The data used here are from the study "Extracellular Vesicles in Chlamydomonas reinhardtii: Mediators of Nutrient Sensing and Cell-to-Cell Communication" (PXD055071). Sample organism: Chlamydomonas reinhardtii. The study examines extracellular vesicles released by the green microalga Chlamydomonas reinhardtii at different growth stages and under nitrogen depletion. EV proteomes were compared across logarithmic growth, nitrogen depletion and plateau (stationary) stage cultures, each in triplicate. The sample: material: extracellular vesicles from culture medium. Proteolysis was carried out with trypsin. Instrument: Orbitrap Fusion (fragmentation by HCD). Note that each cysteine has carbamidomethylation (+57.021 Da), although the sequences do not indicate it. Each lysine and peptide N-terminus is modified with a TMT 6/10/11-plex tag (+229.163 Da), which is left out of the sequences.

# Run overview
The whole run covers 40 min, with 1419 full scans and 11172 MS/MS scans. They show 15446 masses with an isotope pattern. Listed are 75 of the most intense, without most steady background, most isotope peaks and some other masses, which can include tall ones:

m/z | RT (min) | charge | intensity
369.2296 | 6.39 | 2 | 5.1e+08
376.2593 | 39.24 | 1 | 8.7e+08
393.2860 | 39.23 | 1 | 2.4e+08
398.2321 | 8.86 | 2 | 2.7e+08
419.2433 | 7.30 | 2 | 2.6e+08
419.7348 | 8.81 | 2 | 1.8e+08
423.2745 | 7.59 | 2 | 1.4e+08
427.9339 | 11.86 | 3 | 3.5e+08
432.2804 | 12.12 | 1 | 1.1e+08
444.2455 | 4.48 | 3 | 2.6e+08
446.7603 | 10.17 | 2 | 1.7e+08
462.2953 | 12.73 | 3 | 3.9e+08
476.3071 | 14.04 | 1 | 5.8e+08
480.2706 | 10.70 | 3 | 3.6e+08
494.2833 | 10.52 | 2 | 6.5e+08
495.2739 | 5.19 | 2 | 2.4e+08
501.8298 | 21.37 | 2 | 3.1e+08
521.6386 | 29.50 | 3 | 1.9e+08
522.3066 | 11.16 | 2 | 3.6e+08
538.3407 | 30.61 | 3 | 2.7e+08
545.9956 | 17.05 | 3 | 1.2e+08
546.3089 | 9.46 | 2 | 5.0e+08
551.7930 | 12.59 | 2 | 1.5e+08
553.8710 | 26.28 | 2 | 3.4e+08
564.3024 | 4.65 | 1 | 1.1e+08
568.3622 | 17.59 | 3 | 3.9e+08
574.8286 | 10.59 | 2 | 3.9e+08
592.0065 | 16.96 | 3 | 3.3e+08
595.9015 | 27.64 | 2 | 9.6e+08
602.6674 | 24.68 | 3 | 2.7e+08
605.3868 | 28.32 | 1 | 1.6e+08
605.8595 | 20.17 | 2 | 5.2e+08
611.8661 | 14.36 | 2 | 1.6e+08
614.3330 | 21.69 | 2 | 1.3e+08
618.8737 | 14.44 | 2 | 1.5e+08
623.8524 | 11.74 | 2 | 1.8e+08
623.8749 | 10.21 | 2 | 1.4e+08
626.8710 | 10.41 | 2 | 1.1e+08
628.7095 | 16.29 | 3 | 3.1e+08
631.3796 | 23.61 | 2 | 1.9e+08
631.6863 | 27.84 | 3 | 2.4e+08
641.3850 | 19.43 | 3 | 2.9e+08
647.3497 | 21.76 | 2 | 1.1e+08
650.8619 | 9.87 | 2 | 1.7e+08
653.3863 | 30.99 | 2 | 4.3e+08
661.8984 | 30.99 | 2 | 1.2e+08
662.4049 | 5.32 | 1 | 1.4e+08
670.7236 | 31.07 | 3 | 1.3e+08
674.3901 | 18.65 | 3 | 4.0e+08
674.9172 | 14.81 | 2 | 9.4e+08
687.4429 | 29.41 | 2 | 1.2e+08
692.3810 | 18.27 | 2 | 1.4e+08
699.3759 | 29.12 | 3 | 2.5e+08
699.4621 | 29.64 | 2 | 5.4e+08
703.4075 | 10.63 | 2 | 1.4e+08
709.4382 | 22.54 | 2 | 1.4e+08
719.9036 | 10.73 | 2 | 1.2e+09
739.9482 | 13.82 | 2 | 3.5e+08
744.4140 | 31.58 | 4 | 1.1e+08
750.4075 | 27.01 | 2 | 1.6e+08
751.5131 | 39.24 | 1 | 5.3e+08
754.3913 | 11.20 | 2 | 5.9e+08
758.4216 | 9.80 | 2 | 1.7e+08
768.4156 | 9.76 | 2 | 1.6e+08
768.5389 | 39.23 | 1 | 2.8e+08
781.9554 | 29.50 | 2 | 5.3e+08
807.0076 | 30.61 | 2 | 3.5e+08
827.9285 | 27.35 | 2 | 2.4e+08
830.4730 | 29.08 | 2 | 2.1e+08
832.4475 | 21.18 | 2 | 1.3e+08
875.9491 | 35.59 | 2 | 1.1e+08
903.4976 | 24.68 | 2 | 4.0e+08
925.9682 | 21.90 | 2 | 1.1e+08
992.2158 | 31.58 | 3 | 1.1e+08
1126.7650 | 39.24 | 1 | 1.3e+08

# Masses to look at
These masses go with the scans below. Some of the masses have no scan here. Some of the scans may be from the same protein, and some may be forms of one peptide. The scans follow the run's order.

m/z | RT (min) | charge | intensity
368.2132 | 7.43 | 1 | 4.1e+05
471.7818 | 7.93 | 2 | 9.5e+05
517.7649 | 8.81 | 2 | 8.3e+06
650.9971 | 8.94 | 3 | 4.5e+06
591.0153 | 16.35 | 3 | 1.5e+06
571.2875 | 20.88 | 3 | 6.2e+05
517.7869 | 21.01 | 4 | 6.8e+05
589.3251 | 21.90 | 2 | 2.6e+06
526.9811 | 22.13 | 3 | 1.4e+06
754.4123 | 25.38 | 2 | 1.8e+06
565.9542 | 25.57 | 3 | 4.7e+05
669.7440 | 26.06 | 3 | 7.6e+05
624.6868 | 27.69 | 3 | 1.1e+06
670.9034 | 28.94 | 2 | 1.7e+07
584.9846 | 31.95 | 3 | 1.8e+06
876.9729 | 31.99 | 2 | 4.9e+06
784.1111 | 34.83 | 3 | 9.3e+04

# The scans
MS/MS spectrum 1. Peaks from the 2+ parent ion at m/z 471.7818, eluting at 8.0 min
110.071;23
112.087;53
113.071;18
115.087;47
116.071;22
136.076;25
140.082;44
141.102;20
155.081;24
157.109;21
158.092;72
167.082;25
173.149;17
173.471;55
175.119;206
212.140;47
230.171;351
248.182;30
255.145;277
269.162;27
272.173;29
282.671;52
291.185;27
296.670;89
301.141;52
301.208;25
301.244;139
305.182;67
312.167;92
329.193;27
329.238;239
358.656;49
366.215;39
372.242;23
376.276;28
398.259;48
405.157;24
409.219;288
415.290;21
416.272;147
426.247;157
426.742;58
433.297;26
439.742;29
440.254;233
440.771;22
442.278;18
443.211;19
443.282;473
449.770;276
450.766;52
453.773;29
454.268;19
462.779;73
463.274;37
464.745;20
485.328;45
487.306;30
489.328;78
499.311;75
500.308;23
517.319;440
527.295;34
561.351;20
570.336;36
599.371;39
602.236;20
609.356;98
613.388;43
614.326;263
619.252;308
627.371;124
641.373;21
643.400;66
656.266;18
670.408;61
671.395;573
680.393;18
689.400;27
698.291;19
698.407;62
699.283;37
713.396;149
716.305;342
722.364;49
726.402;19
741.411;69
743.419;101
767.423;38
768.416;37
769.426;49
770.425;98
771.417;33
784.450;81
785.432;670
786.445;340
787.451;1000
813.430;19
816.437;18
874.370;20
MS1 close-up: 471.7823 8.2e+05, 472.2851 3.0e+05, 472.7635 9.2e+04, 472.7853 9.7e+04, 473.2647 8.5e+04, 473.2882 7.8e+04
Ion assignments:
  175.12 y1
  272.17 y2
  329.19 y3
  426.25 y4
  527.30 y5
  614.33 y6
  329.24 b1
  416.27 b2
  517.32 b3
  671.40 b5
  157.11 y1-H2O
  158.09 y1-NH3
  255.15 y2-NH3
  312.17 y3-NH3
  409.22 y4-NH3
  398.26 b2-H2O
  499.31 b3-H2O
  301.24 a1
  489.33 a3
  643.40 a5
  462.78 precursor-H2O²⁺
  463.27 precursor-NH3²⁺
  112.09 imm. R-NH3
  230.17 tag ion
ID: VSTPGPR (0.99)
Source protein: TmcB/TmcC TPR repeats domain-containing protein (CHLRE_01g004157v5, A0A2K3E4W9)

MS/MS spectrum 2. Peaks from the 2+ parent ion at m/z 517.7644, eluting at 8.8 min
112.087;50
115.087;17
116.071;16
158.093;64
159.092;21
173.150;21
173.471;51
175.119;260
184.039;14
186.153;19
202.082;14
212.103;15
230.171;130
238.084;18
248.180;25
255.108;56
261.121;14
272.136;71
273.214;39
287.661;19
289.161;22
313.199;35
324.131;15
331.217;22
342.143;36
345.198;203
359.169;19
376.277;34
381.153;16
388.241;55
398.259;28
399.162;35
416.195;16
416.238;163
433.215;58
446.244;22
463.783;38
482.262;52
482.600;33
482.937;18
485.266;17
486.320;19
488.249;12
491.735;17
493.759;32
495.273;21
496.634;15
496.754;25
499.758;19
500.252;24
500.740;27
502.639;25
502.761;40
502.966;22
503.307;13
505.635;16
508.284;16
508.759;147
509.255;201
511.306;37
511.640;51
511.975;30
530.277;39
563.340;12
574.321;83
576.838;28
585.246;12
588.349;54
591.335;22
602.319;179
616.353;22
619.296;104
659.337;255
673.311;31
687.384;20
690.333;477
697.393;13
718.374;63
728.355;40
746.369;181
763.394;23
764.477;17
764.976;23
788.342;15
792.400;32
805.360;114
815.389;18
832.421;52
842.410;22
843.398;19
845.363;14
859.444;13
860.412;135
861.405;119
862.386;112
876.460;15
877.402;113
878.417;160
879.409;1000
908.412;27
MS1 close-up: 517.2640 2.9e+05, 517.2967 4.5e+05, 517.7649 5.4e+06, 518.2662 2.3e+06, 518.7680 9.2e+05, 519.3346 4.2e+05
Ion assignments:
  175.12 y1
  289.16 y2
  433.22 y4
  619.30 y5
  690.33 y6
  345.20 b1
  416.24 b2
  602.32 b3
  659.34 b4
  746.37 b5
  860.41 b6
  158.09 y1-NH3
  272.14 y2-NH3
  359.17 y3-NH3
  673.31 y6-NH3
  728.36 b5-H2O
  388.24 a2
  574.32 a3
  718.37 a5
  832.42 a6
  508.76 precursor-H2O²⁺
  509.26 precursor-NH3²⁺
  202.08 int. SN
  112.09 imm. R-NH3
  159.09 imm. W
  230.17 tag ion
ID: DAWGSNR (0.99)
Source protein: Endoglucanase (CHLRE_17g730550v5, A0A2K3CQY0)

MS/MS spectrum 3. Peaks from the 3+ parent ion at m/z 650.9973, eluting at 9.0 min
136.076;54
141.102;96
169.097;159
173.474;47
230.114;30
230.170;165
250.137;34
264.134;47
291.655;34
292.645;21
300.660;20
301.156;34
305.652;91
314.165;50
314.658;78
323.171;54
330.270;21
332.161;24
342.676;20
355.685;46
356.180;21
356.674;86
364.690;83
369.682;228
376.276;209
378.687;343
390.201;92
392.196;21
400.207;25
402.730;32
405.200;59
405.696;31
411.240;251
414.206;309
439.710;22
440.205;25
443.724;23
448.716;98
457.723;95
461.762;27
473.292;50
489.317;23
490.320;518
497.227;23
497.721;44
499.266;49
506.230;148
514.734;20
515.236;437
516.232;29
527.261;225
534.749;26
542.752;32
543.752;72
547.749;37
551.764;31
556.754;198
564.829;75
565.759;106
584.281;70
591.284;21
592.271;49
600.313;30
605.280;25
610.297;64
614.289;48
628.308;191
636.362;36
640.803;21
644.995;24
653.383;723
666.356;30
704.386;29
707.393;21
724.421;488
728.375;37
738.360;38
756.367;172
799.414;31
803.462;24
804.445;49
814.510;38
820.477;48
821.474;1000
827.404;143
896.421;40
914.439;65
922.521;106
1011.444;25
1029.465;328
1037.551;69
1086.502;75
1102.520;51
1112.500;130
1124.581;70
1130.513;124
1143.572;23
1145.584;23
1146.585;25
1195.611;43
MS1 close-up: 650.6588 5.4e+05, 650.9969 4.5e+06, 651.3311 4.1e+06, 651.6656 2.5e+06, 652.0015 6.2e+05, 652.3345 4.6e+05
Ion assignments:
  376.28 y1
  490.32 y2
  653.38 y3
  724.42 y4
  821.47 y5
  411.24 y5²⁺
  922.52 y6
  461.76 y6²⁺
  1037.55 y7
  1124.58 y8
  1195.61 y9
  390.20 b1
  527.26 b2
  264.13 b2²⁺
  628.31 b3
  314.66 b3²⁺
  756.37 b4
  378.69 b4²⁺
  827.40 b5
  414.21 b5²⁺
  914.44 b6
  457.72 b6²⁺
  1029.47 b7
  515.24 b7²⁺
  1130.51 b8
  565.76 b8²⁺
  614.29 b9²⁺
  473.29 y2-NH3
  636.36 y3-NH3
  707.39 y4-NH3
  804.45 y5-NH3
  402.73 y5-NH3²⁺
  610.30 b3-H2O
  305.65 b3-H2O²⁺
  738.36 b4-H2O
  369.68 b4-H2O²⁺
  405.20 b5-H2O²⁺
  405.70 b5-NH3²⁺
  896.42 b6-H2O
  448.72 b6-H2O²⁺
  1011.44 b7-H2O
  506.23 b7-H2O²⁺
  1112.50 b8-H2O
  556.75 b8-H2O²⁺
  605.28 b9-H2O²⁺
  640.80 b10-H2O²⁺
  499.27 a2
  600.31 a3
  728.38 a4
  799.41 a5
  1102.52 a8
  645.00 precursor-H2O³⁺
  141.10 int. PA-CO
  169.10 int. PA
  230.11 int. TQ
  332.16 int. PAY
  136.08 imm. Y
  230.17 tag ion
ID: CHTQASDTPAYNK (0.99)
Source protein: Endoglucanase (CHLRE_17g730550v5, A0A2K3CQY0)

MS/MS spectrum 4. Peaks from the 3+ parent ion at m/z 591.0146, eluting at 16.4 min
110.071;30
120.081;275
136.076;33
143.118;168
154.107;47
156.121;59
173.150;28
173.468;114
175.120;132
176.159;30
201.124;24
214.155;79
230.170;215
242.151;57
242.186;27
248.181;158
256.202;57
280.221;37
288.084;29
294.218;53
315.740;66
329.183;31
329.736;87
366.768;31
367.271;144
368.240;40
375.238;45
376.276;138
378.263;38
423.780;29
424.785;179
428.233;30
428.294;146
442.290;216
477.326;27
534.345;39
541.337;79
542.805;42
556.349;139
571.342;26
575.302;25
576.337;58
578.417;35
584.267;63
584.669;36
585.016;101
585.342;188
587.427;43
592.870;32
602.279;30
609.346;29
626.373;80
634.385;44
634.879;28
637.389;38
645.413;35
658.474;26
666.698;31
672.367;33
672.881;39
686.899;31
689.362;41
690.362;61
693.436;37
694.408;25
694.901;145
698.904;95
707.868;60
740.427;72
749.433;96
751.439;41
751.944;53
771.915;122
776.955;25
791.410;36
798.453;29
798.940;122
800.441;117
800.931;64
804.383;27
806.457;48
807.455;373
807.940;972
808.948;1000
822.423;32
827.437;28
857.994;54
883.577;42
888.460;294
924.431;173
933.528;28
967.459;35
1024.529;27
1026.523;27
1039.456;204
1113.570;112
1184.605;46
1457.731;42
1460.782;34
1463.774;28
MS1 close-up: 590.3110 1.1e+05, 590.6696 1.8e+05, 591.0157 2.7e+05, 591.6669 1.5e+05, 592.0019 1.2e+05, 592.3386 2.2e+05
Ion assignments:
  175.12 y1
  375.24 y3
  690.36 y5
  791.41 y6
  888.46 y7
  1113.57 y9
  1184.61 y10
  587.43 b1
  294.22 b1²⁺
  658.47 b2
  329.74 b2²⁺
  378.26 b3²⁺
  883.58 b4
  442.29 b4²⁺
  541.34 b6²⁺
  634.39 b7²⁺
  698.90 b8²⁺
  749.43 b9²⁺
  740.43 b9-H2O²⁺
  585.02 precursor-H2O³⁺
  585.34 precursor-NH3³⁺
  230.17 tag ion
ID: KAPQPTWETVR (0.99)
Source protein: Dynein gamma chain, flagellar outer arm (ODA2, Q39575)

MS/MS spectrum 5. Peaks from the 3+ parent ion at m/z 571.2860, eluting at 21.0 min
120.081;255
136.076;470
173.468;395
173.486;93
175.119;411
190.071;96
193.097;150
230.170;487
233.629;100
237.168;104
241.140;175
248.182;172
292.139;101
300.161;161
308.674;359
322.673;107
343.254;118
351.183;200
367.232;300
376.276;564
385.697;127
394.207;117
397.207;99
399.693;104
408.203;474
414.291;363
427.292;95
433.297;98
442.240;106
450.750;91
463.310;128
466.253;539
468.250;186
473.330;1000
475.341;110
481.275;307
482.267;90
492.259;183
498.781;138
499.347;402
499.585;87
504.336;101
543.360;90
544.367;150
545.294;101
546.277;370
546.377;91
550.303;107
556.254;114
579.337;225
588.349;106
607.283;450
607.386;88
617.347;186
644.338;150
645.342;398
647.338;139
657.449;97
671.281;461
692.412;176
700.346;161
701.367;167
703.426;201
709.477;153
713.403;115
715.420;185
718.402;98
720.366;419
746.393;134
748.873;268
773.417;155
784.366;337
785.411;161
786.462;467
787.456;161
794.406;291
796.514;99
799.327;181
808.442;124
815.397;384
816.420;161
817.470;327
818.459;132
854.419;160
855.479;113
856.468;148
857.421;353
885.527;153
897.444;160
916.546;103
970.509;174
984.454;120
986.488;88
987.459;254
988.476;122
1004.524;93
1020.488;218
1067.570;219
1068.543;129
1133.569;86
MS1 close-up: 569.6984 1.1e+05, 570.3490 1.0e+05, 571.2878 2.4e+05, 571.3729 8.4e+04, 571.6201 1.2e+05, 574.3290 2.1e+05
Ion assignments:
  175.12 y1
  556.25 y4
  671.28 y5
  784.37 y6
  897.44 y7
  367.23 b1
  481.28 b2
  241.14 b2²⁺
  644.34 b3
  322.67 b3²⁺
  701.37 b4
  351.18 b4²⁺
  815.40 b5
  408.20 b5²⁺
  492.26 y4-CH4SO
  720.37 y6-CH4SO
  607.28 y10-H2O²⁺
  399.69 b5-NH3²⁺
  120.08 imm. F
  136.08 imm. Y
  230.17 tag ion
ID: HNYGNLLDM[+15.9949]SFR (0.99)
Source protein: Endoglucanase (CHLRE_17g730550v5, A0A2K3CQY0)

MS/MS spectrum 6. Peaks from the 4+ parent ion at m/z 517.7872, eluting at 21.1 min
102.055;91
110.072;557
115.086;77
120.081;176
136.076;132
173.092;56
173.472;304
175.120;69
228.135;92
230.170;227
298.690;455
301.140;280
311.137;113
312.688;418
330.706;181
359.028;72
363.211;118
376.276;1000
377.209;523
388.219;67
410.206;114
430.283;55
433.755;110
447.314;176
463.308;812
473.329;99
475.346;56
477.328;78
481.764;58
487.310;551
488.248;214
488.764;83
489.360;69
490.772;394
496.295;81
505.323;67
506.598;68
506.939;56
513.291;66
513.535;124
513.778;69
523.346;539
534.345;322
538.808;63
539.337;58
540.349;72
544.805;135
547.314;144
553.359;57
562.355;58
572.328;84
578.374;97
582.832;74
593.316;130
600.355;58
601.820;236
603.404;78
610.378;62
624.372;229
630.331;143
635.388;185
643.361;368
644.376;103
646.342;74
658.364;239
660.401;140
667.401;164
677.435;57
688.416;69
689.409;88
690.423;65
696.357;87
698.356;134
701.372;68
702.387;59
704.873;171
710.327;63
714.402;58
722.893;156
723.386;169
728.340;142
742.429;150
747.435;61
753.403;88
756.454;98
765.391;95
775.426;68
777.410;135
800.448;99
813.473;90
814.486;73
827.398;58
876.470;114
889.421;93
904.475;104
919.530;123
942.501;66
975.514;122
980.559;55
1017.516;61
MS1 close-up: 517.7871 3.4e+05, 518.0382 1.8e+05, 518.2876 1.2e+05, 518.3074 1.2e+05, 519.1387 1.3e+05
Ion assignments:
  376.28 y1
  523.35 y2
  660.40 y3
  330.71 y3²⁺
  775.43 y4
  388.22 y4²⁺
  904.48 y5
  975.51 y6
  544.81 y7²⁺
  601.82 y8²⁺
  658.36 y9²⁺
  722.89 y10²⁺
  430.28 b2
  487.31 b3
  624.37 b4
  312.69 b4²⁺
  753.40 b5
  377.21 b5²⁺
  433.76 b6²⁺
  490.77 b7²⁺
  547.31 b8²⁺
  582.83 b9²⁺
  704.87 b11²⁺
  593.32 y8-NH3²⁺
  481.76 b7-H2O²⁺
  538.81 b8-NH3²⁺
  696.36 b11-NH3²⁺
  513.29 precursor-H2O⁴⁺
  513.54 precursor-NH3⁴⁺
  228.14 int. LN
  102.06 imm. E
  110.07 imm. H
  120.08 imm. F
  230.17 tag ion
ID: VTGHELNLAEDHFK (0.99)
Source protein: Dynein gamma chain, flagellar outer arm (ODA2, Q39575)

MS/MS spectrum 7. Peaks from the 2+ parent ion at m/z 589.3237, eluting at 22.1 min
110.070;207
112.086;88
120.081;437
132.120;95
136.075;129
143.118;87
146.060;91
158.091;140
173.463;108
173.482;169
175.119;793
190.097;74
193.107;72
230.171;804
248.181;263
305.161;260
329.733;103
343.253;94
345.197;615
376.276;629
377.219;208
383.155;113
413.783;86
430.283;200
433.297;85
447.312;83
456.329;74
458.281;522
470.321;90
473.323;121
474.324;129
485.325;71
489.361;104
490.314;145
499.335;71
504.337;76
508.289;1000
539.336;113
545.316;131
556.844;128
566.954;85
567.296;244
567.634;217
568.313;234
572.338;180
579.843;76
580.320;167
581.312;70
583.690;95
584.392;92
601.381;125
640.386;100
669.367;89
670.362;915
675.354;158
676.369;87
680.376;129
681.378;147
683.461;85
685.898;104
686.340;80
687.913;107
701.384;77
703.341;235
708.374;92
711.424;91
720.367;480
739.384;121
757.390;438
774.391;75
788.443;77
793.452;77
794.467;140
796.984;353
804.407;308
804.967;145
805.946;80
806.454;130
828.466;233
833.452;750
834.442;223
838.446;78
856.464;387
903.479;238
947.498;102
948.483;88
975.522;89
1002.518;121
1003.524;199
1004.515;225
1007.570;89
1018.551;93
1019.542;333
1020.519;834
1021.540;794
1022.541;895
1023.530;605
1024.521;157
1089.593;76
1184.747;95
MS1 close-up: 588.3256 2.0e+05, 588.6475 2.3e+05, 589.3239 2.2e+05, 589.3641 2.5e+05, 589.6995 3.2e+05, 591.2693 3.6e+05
Ion assignments:
  175.12 y1
  508.29 y4
  720.37 y6
  833.45 y7
  345.20 b1
  458.28 b2
  670.36 b4
  757.39 b5
  856.46 b6
  1003.52 b7
  158.09 y1-NH3
  305.16 y2-NH3
  703.34 y6-NH3
  739.38 b5-H2O
  838.45 b6-H2O
  430.28 a2
  828.47 a6
  580.32 precursor-H2O²⁺
  112.09 imm. R-NH3
  120.08 imm. F
  230.17 tag ion
ID: DIPDSVFR (0.99)
Source protein: Dynein gamma chain, flagellar outer arm (ODA2, Q39575)

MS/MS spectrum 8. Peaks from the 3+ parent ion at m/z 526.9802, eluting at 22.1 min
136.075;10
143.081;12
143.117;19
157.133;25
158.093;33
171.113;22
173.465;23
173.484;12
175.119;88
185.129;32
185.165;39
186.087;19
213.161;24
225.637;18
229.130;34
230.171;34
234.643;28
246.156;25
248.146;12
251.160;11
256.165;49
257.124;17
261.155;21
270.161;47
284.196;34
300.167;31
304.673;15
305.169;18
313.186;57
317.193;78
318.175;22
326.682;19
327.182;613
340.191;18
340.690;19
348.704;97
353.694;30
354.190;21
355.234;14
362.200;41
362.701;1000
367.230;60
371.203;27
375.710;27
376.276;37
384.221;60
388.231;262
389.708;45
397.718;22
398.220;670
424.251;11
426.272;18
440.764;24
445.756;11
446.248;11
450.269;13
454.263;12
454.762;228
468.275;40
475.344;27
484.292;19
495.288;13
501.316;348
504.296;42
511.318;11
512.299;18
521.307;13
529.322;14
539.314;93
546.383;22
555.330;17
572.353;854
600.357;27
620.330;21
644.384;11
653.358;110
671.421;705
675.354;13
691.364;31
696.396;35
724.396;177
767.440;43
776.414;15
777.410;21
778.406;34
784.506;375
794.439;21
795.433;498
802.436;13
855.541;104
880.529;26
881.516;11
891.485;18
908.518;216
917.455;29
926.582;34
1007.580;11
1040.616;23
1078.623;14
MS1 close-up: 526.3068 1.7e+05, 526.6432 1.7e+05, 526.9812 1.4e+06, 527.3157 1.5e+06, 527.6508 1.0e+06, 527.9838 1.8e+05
Ion assignments:
  175.12 y1
  246.16 y2
  317.19 y3
  388.23 y4
  501.32 y5
  251.16 y5²⁺
  572.35 y6
  671.42 y7
  784.51 y8
  855.54 y9
  926.58 y10
  1040.62 y11
  367.23 b1
  468.28 b2
  234.64 b2²⁺
  539.31 b3
  270.16 b3²⁺
  653.36 b4
  327.18 b4²⁺
  724.40 b5
  362.70 b5²⁺
  795.43 b6
  398.22 b6²⁺
  908.52 b7
  454.76 b7²⁺
  1007.58 b8
  504.30 b8²⁺
  1078.62 b9
  158.09 y1-NH3
  229.13 y2-NH3
  300.17 y3-NH3
  371.20 y4-NH3
  484.29 y5-NH3
  555.33 y6-NH3
  512.30 y11-NH3²⁺
  450.27 b2-H2O
  225.64 b2-H2O²⁺
  261.16 b3-H2O²⁺
  318.18 b4-H2O²⁺
  353.69 b5-H2O²⁺
  354.19 b5-NH3²⁺
  778.41 b6-NH3
  389.71 b6-NH3²⁺
  891.49 b7-NH3
  445.76 b7-H2O²⁺
  446.25 b7-NH3²⁺
  495.29 b8-H2O²⁺
  511.32 a3
  696.40 a5
  767.44 a6
  521.31 precursor-NH3³⁺
  143.08 int. AA
  143.12 int. VA-CO
  157.13 int. AL-CO
  171.11 int. VA
  185.13 int. AL
  185.17 int. LV-CO
  186.09 int. AN
  213.16 int. LV
  256.17 int. AAL
  257.12 int. ANA
  284.20 int. ALV
  355.23 int. AALV
  230.17 tag ion
ID: HTANAALVALAAAR (0.99)
Source protein: Endoglucanase (CHLRE_17g730550v5, A0A2K3CQY0)

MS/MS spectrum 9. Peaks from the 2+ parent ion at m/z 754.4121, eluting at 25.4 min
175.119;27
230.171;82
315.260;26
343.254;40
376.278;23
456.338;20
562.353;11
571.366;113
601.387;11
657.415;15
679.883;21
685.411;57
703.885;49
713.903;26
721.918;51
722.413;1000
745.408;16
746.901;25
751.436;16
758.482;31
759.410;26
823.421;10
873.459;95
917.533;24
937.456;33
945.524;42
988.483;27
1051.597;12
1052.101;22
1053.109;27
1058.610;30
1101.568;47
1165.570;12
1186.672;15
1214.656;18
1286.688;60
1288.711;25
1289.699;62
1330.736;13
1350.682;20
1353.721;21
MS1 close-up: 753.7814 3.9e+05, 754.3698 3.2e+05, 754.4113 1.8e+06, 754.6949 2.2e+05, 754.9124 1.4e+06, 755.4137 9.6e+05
Ion assignments:
  175.12 y1
  823.42 y6
  937.46 y7
  1165.57 y9
  343.25 b1
  456.34 b2
  571.37 b3
  685.41 b4
  945.52 b6
  1058.61 b7
  1186.67 b8
  759.41 y6-CH4SO
  873.46 y7-CH4SO
  988.48 y8-CH4SO
  1101.57 y9-CH4SO
  315.26 a1
  657.42 a4
  917.53 a6
  722.41 precursor-CH4SO²⁺
  745.41 precursor-H2O²⁺
  230.17 tag ion
ID: LLDNPYLQM[+15.9949]R (0.99)
Source protein: Uncharacterized protein (CHLRE_17g707100v5, A0A2K3CPB5)

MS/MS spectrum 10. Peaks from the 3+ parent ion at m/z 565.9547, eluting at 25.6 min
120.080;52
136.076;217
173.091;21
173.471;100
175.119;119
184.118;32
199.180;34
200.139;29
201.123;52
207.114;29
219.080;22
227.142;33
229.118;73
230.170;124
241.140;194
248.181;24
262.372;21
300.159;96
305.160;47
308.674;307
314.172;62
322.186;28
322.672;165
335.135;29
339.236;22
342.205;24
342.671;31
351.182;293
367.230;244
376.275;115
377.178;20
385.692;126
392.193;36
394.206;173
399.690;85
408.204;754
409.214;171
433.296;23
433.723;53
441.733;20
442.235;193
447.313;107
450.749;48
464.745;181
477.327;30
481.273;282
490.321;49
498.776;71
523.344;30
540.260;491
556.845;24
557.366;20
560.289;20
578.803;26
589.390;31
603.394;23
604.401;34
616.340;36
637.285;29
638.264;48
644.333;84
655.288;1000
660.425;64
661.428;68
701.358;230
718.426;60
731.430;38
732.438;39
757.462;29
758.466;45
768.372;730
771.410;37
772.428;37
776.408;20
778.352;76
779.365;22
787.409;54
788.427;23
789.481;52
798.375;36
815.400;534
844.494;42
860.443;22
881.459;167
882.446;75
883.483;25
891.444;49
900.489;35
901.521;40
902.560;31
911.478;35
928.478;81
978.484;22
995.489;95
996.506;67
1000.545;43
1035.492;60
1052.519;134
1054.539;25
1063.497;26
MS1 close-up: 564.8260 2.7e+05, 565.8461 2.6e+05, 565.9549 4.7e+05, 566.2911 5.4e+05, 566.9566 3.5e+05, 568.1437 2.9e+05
Relative to scan 5, the neutral mass is about 15.99 Da lighter. Shared peaks include that scan's b2²⁺, b3, b3²⁺, b4, b4²⁺, b5, b5²⁺ and y1. Moved by the same mass: that scan's y4 to 540.26, y5 to 655.29, y6 to 768.37, y7 to 881.46.
Ion assignments:
  175.12 y1
  322.19 y2
  540.26 y4
  655.29 y5
  768.37 y6
  881.46 y7
  995.49 y8
  1052.52 y9
  367.23 b1
  184.12 b1²⁺
  481.27 b2
  241.14 b2²⁺
  644.33 b3
  322.67 b3²⁺
  701.36 b4
  351.18 b4²⁺
  815.40 b5
  408.20 b5²⁺
  928.48 b6
  464.75 b6²⁺
  578.80 b8²⁺
  305.16 y2-NH3
  392.19 y3-NH3
  638.26 y5-NH3
  1035.49 y9-NH3
  342.67 b4-NH3²⁺
  798.38 b5-NH3
  399.69 b5-NH3²⁺
  339.24 a1
  616.34 a3
  787.41 a5
  900.49 a6
  201.12 int. LD-CO
  219.08 int. MS
  229.12 int. LD
  335.14 int. NYG
  342.21 int. LLD
  120.08 imm. F
  136.08 imm. Y
  230.17 tag ion
ID: HNYGNLLDMSFR (0.99)
Source protein: Endoglucanase (CHLRE_17g730550v5, A0A2K3CQY0)

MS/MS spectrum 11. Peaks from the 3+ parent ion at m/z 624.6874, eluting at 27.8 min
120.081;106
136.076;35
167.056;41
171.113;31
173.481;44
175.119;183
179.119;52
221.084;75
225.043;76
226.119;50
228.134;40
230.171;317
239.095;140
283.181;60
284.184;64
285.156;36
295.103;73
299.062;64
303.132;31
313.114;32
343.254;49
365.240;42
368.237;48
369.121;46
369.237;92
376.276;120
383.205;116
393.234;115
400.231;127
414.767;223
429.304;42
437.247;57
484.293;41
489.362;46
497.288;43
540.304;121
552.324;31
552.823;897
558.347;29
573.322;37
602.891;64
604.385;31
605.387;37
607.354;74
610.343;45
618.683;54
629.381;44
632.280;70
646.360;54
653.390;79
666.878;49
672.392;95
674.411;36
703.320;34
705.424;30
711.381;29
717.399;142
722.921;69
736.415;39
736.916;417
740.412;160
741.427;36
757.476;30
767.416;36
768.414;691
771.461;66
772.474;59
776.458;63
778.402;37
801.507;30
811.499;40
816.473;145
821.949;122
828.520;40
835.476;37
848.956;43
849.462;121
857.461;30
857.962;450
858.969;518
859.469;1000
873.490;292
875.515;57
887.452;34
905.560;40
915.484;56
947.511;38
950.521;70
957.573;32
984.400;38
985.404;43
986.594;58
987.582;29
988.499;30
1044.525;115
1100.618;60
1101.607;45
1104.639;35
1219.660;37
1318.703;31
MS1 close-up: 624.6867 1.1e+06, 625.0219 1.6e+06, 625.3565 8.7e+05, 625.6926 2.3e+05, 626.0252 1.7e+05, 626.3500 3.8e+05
Ion assignments:
  175.12 y1
  400.23 y3
  828.52 y5
  414.77 y5²⁺
  957.57 y6
  1104.64 y7
  552.82 y7²⁺
  1219.66 y8
  610.34 y8²⁺
  666.88 y9²⁺
  740.41 y10²⁺
  393.23 b1
  540.30 b2
  653.39 b3
  768.41 b4
  915.48 b5
  1044.53 b6
  736.92 b8²⁺
  849.46 b10²⁺
  383.21 y3-NH3
  811.50 y5-NH3
  365.24 a1
  618.68 precursor-H2O³⁺
  558.35 int. EAK
  120.08 imm. F
  136.08 imm. Y
  230.17 tag ion
ID: YFLDFEAKPQR (0.99)
Source protein: Asparagine synthetase [glutamine-hydrolyzing] (CHLRE_01g004300v5, A8JG07)

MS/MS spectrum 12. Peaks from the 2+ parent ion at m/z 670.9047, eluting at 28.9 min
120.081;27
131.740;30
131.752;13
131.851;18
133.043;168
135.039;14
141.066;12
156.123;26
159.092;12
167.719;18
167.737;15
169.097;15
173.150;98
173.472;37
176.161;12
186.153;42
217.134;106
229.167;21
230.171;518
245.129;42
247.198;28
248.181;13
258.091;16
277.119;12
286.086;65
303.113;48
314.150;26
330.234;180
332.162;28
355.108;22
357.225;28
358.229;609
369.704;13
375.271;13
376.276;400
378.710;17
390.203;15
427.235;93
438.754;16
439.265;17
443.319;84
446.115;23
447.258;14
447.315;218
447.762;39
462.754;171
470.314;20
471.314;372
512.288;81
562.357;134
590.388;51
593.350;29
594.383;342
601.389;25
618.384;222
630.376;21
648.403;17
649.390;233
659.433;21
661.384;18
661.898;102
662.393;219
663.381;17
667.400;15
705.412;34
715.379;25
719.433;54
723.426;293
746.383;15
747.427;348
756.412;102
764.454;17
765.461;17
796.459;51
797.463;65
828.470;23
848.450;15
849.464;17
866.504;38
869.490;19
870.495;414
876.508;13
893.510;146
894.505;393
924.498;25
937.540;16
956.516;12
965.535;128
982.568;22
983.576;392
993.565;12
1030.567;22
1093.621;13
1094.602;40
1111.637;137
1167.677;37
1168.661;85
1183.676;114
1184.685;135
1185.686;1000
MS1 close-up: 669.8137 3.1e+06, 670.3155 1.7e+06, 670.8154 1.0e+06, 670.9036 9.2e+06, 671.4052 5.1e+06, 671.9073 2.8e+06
Ion assignments:
  376.28 y1
  447.32 y2
  594.38 y3
  723.43 y4
  870.50 y5
  983.58 y6
  358.23 b1
  471.31 b2
  618.38 b3
  747.43 b4
  965.54 b6
  705.41 y4-H2O
  427.24 y5-NH3²⁺
  330.23 a1
  443.32 a2
  590.39 a3
  719.43 a4
  937.54 a6
  661.90 precursor-H2O²⁺
  662.39 precursor-NH3²⁺
  277.12 int. FE
  390.20 int. LFE
  120.08 imm. F
  230.17 tag ion
ID: QLFEFAK (0.99)
Source protein: Endoglucanase (CHLRE_17g730550v5, A0A2K3CQY0)

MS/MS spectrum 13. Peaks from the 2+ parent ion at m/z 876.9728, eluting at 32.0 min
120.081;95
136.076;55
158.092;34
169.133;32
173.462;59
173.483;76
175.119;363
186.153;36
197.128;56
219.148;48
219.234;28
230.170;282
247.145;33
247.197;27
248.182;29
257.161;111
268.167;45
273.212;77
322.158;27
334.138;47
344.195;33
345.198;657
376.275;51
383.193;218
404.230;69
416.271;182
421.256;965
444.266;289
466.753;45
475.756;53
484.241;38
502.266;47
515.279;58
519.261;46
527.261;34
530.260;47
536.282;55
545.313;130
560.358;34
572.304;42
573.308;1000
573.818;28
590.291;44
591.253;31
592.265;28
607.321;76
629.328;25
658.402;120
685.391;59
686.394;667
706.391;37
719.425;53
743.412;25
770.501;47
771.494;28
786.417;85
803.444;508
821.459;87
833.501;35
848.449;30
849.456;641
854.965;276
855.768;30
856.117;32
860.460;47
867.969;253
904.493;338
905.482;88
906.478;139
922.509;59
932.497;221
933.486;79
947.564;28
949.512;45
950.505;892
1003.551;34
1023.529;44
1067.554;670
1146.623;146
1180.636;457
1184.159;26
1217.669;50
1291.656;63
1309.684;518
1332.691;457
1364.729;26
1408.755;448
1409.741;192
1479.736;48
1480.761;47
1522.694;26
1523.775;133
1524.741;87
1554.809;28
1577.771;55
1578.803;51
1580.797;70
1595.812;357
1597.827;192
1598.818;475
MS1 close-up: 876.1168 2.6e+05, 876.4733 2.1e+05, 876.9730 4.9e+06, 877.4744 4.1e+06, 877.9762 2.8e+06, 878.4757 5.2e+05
Ion assignments:
  175.12 y1
  421.26 y3
  536.28 y4
  607.32 y5
  706.39 y6
  803.44 y7
  904.49 y8
  1067.55 y9
  1180.64 y10
  1309.68 y11
  1408.76 y12
  345.20 b1
  444.27 b2
  573.31 b3
  686.39 b4
  849.46 b5
  950.51 b6
  1146.62 b8
  1217.67 b9
  1332.69 b10
  158.09 y1-NH3
  257.16 y2-NH3
  404.23 y3-NH3
  519.26 y4-NH3
  590.29 y5-NH3
  786.42 y7-NH3
  932.50 b6-H2O
  416.27 a2
  545.31 a3
  658.40 a4
  821.46 a5
  922.51 a6
  867.97 precursor-H2O²⁺
  169.13 int. PV-CO
  197.13 int. PV
  219.15 int. FV-CO
  247.15 int. FV
  268.17 int. PVA
  334.14 int. ADF
  383.19 int. PVAD
  530.26 int. PVADF
  629.33 int. PVADFV
  120.08 imm. F
  136.08 imm. Y
  230.17 tag ion
ID: DVEIYTPVADFVR (0.99)
Source protein: WSC domain-containing protein (CHLRE_10g427800v5, A0A2K3D9L8)

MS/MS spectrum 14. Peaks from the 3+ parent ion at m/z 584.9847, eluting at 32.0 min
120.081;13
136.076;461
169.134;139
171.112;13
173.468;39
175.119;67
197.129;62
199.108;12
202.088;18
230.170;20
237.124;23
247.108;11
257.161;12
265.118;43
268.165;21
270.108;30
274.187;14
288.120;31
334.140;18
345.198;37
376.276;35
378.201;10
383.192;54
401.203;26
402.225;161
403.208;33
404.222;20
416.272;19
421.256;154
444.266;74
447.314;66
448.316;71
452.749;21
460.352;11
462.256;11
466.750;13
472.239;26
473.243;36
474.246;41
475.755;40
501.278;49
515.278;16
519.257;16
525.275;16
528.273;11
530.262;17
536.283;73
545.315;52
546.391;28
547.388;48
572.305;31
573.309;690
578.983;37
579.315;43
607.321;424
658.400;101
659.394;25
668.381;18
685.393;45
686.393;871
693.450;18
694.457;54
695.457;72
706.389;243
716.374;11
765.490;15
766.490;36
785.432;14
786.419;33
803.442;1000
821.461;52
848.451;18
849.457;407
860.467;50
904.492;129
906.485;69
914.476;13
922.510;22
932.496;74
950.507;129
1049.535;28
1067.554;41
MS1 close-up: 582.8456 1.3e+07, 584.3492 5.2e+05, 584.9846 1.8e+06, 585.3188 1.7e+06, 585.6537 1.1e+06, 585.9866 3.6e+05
The same neutral mass as scan 13, at another charge and at about the same time. The peaks in common include that scan's y1, y3, y4, y5, y6, y7, y8 and y9.
Ion assignments:
  175.12 y1
  274.19 y2
  421.26 y3
  536.28 y4
  607.32 y5
  706.39 y6
  803.44 y7
  402.23 y7²⁺
  904.49 y8
  452.75 y8²⁺
  1067.55 y9
  345.20 b1
  444.27 b2
  573.31 b3
  686.39 b4
  849.46 b5
  950.51 b6
  257.16 y2-NH3
  519.26 y4-NH3
  785.43 y7-H2O
  786.42 y7-NH3
  1049.54 y9-H2O
  525.28 y9-H2O²⁺
  668.38 b4-H2O
  932.50 b6-H2O
  416.27 a2
  545.32 a3
  658.40 a4
  821.46 a5
  922.51 a6
  578.98 precursor-H2O³⁺
  579.32 precursor-NH3³⁺
  169.13 int. PV-CO
  171.11 int. VA
  197.13 int. PV
  199.11 int. TP
  237.12 int. YT-CO
  247.11 int. YT-H2O
  265.12 int. YT
  268.17 int. PVA
  334.14 int. ADF
  378.20 int. IYT
  383.19 int. PVAD
  530.26 int. PVADF
  120.08 imm. F
  136.08 imm. Y
  230.17 tag ion
ID: DVEIYTPVADFVR (0.99)
Source protein: WSC domain-containing protein (CHLRE_10g427800v5, A0A2K3D9L8)

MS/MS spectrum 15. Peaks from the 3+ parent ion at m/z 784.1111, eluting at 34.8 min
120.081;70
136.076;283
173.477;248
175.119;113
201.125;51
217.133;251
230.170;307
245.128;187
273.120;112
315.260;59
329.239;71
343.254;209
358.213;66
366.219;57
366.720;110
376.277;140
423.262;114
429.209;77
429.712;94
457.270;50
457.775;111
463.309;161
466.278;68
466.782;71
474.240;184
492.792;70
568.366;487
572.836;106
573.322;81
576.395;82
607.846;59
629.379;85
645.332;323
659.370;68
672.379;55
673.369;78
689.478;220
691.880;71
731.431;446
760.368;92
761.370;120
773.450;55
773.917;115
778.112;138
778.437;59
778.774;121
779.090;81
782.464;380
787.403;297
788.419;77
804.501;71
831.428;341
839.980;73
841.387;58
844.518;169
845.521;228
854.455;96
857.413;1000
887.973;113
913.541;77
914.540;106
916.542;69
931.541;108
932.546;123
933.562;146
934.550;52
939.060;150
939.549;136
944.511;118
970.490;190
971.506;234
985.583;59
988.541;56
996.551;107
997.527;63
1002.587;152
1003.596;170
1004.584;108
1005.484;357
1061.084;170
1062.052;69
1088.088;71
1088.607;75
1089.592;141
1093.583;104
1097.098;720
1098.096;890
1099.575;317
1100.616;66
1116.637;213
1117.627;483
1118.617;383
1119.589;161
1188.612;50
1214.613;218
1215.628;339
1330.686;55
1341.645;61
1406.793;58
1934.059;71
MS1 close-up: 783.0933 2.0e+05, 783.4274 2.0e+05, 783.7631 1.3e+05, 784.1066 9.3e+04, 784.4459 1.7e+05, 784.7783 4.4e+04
Ion assignments:
  376.28 y1
  463.31 y2
  576.40 y3
  689.48 y4
  804.50 y5
  1093.58 y7
  782.46 y9²⁺
  839.98 y10²⁺
  996.55 y13²⁺
  474.24 b2
  672.38 b4
  787.40 b5
  572.84 b6²⁺
  629.38 b7²⁺
  773.92 b9²⁺
  831.43 b10²⁺
  887.97 b11²⁺
  944.51 b12²⁺
  778.11 precursor-H2O³⁺
  778.44 precursor-NH3³⁺
  230.17 tag ion
  778.77 precursor-NH3³⁺ iso1
ID: EDVVDKICEDLLSK (0.99)
Source protein: Dynein gamma chain, flagellar outer arm (ODA2, Q39575)

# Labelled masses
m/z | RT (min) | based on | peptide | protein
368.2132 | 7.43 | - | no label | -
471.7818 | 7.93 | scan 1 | VSTPGPR | TmcB/TmcC TPR repeats domain-containing protein (A0A2K3E4W9)
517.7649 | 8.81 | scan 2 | DAWGSNR | Endoglucanase (A0A2K3CQY0)
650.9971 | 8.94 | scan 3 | CHTQASDTPAYNK | Endoglucanase (A0A2K3CQY0)
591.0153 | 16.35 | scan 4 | KAPQPTWETVR | ODA2
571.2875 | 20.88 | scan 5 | HNYGNLLDM[+15.9949]SFR | Endoglucanase (A0A2K3CQY0)
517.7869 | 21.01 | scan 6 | VTGHELNLAEDHFK | ODA2
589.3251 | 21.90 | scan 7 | DIPDSVFR | ODA2
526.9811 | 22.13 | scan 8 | HTANAALVALAAAR | Endoglucanase (A0A2K3CQY0)
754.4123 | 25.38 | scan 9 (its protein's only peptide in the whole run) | LLDNPYLQM[+15.9949]R | Uncharacterized protein (A0A2K3CPB5) (rests on one peptide)
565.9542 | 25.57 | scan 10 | HNYGNLLDMSFR | Endoglucanase (A0A2K3CQY0)
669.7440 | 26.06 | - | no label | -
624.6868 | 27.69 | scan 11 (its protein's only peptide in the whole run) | YFLDFEAKPQR | Asparagine synthetase [glutamine-hydrolyzing] (A8JG07) (rests on one peptide)
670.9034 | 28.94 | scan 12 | QLFEFAK | Endoglucanase (A0A2K3CQY0)
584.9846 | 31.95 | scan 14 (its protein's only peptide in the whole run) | DVEIYTPVADFVR | WSC domain-containing protein (A0A2K3D9L8) (rests on one peptide)
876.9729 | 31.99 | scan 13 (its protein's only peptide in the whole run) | DVEIYTPVADFVR | WSC domain-containing protein (A0A2K3D9L8) (rests on one peptide)
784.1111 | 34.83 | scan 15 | EDVVDKICEDLLSK | ODA2

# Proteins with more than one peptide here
- Scans 2, 3, 5, 8, 10 and 12: 5 peptides of Endoglucanase (CHLRE_17g730550v5, A0A2K3CQY0). These scans cover residues 25-36, 136-148, 233-239 and 372-392 of its 814 residues.
- Scans 4, 6, 7 and 15: 4 peptides of Dynein gamma chain, flagellar outer arm (ODA2, Q39575). These scans cover residues 1342-1355, 3803-3810, 4080-4090 and 4208-4221 of its 4485 residues.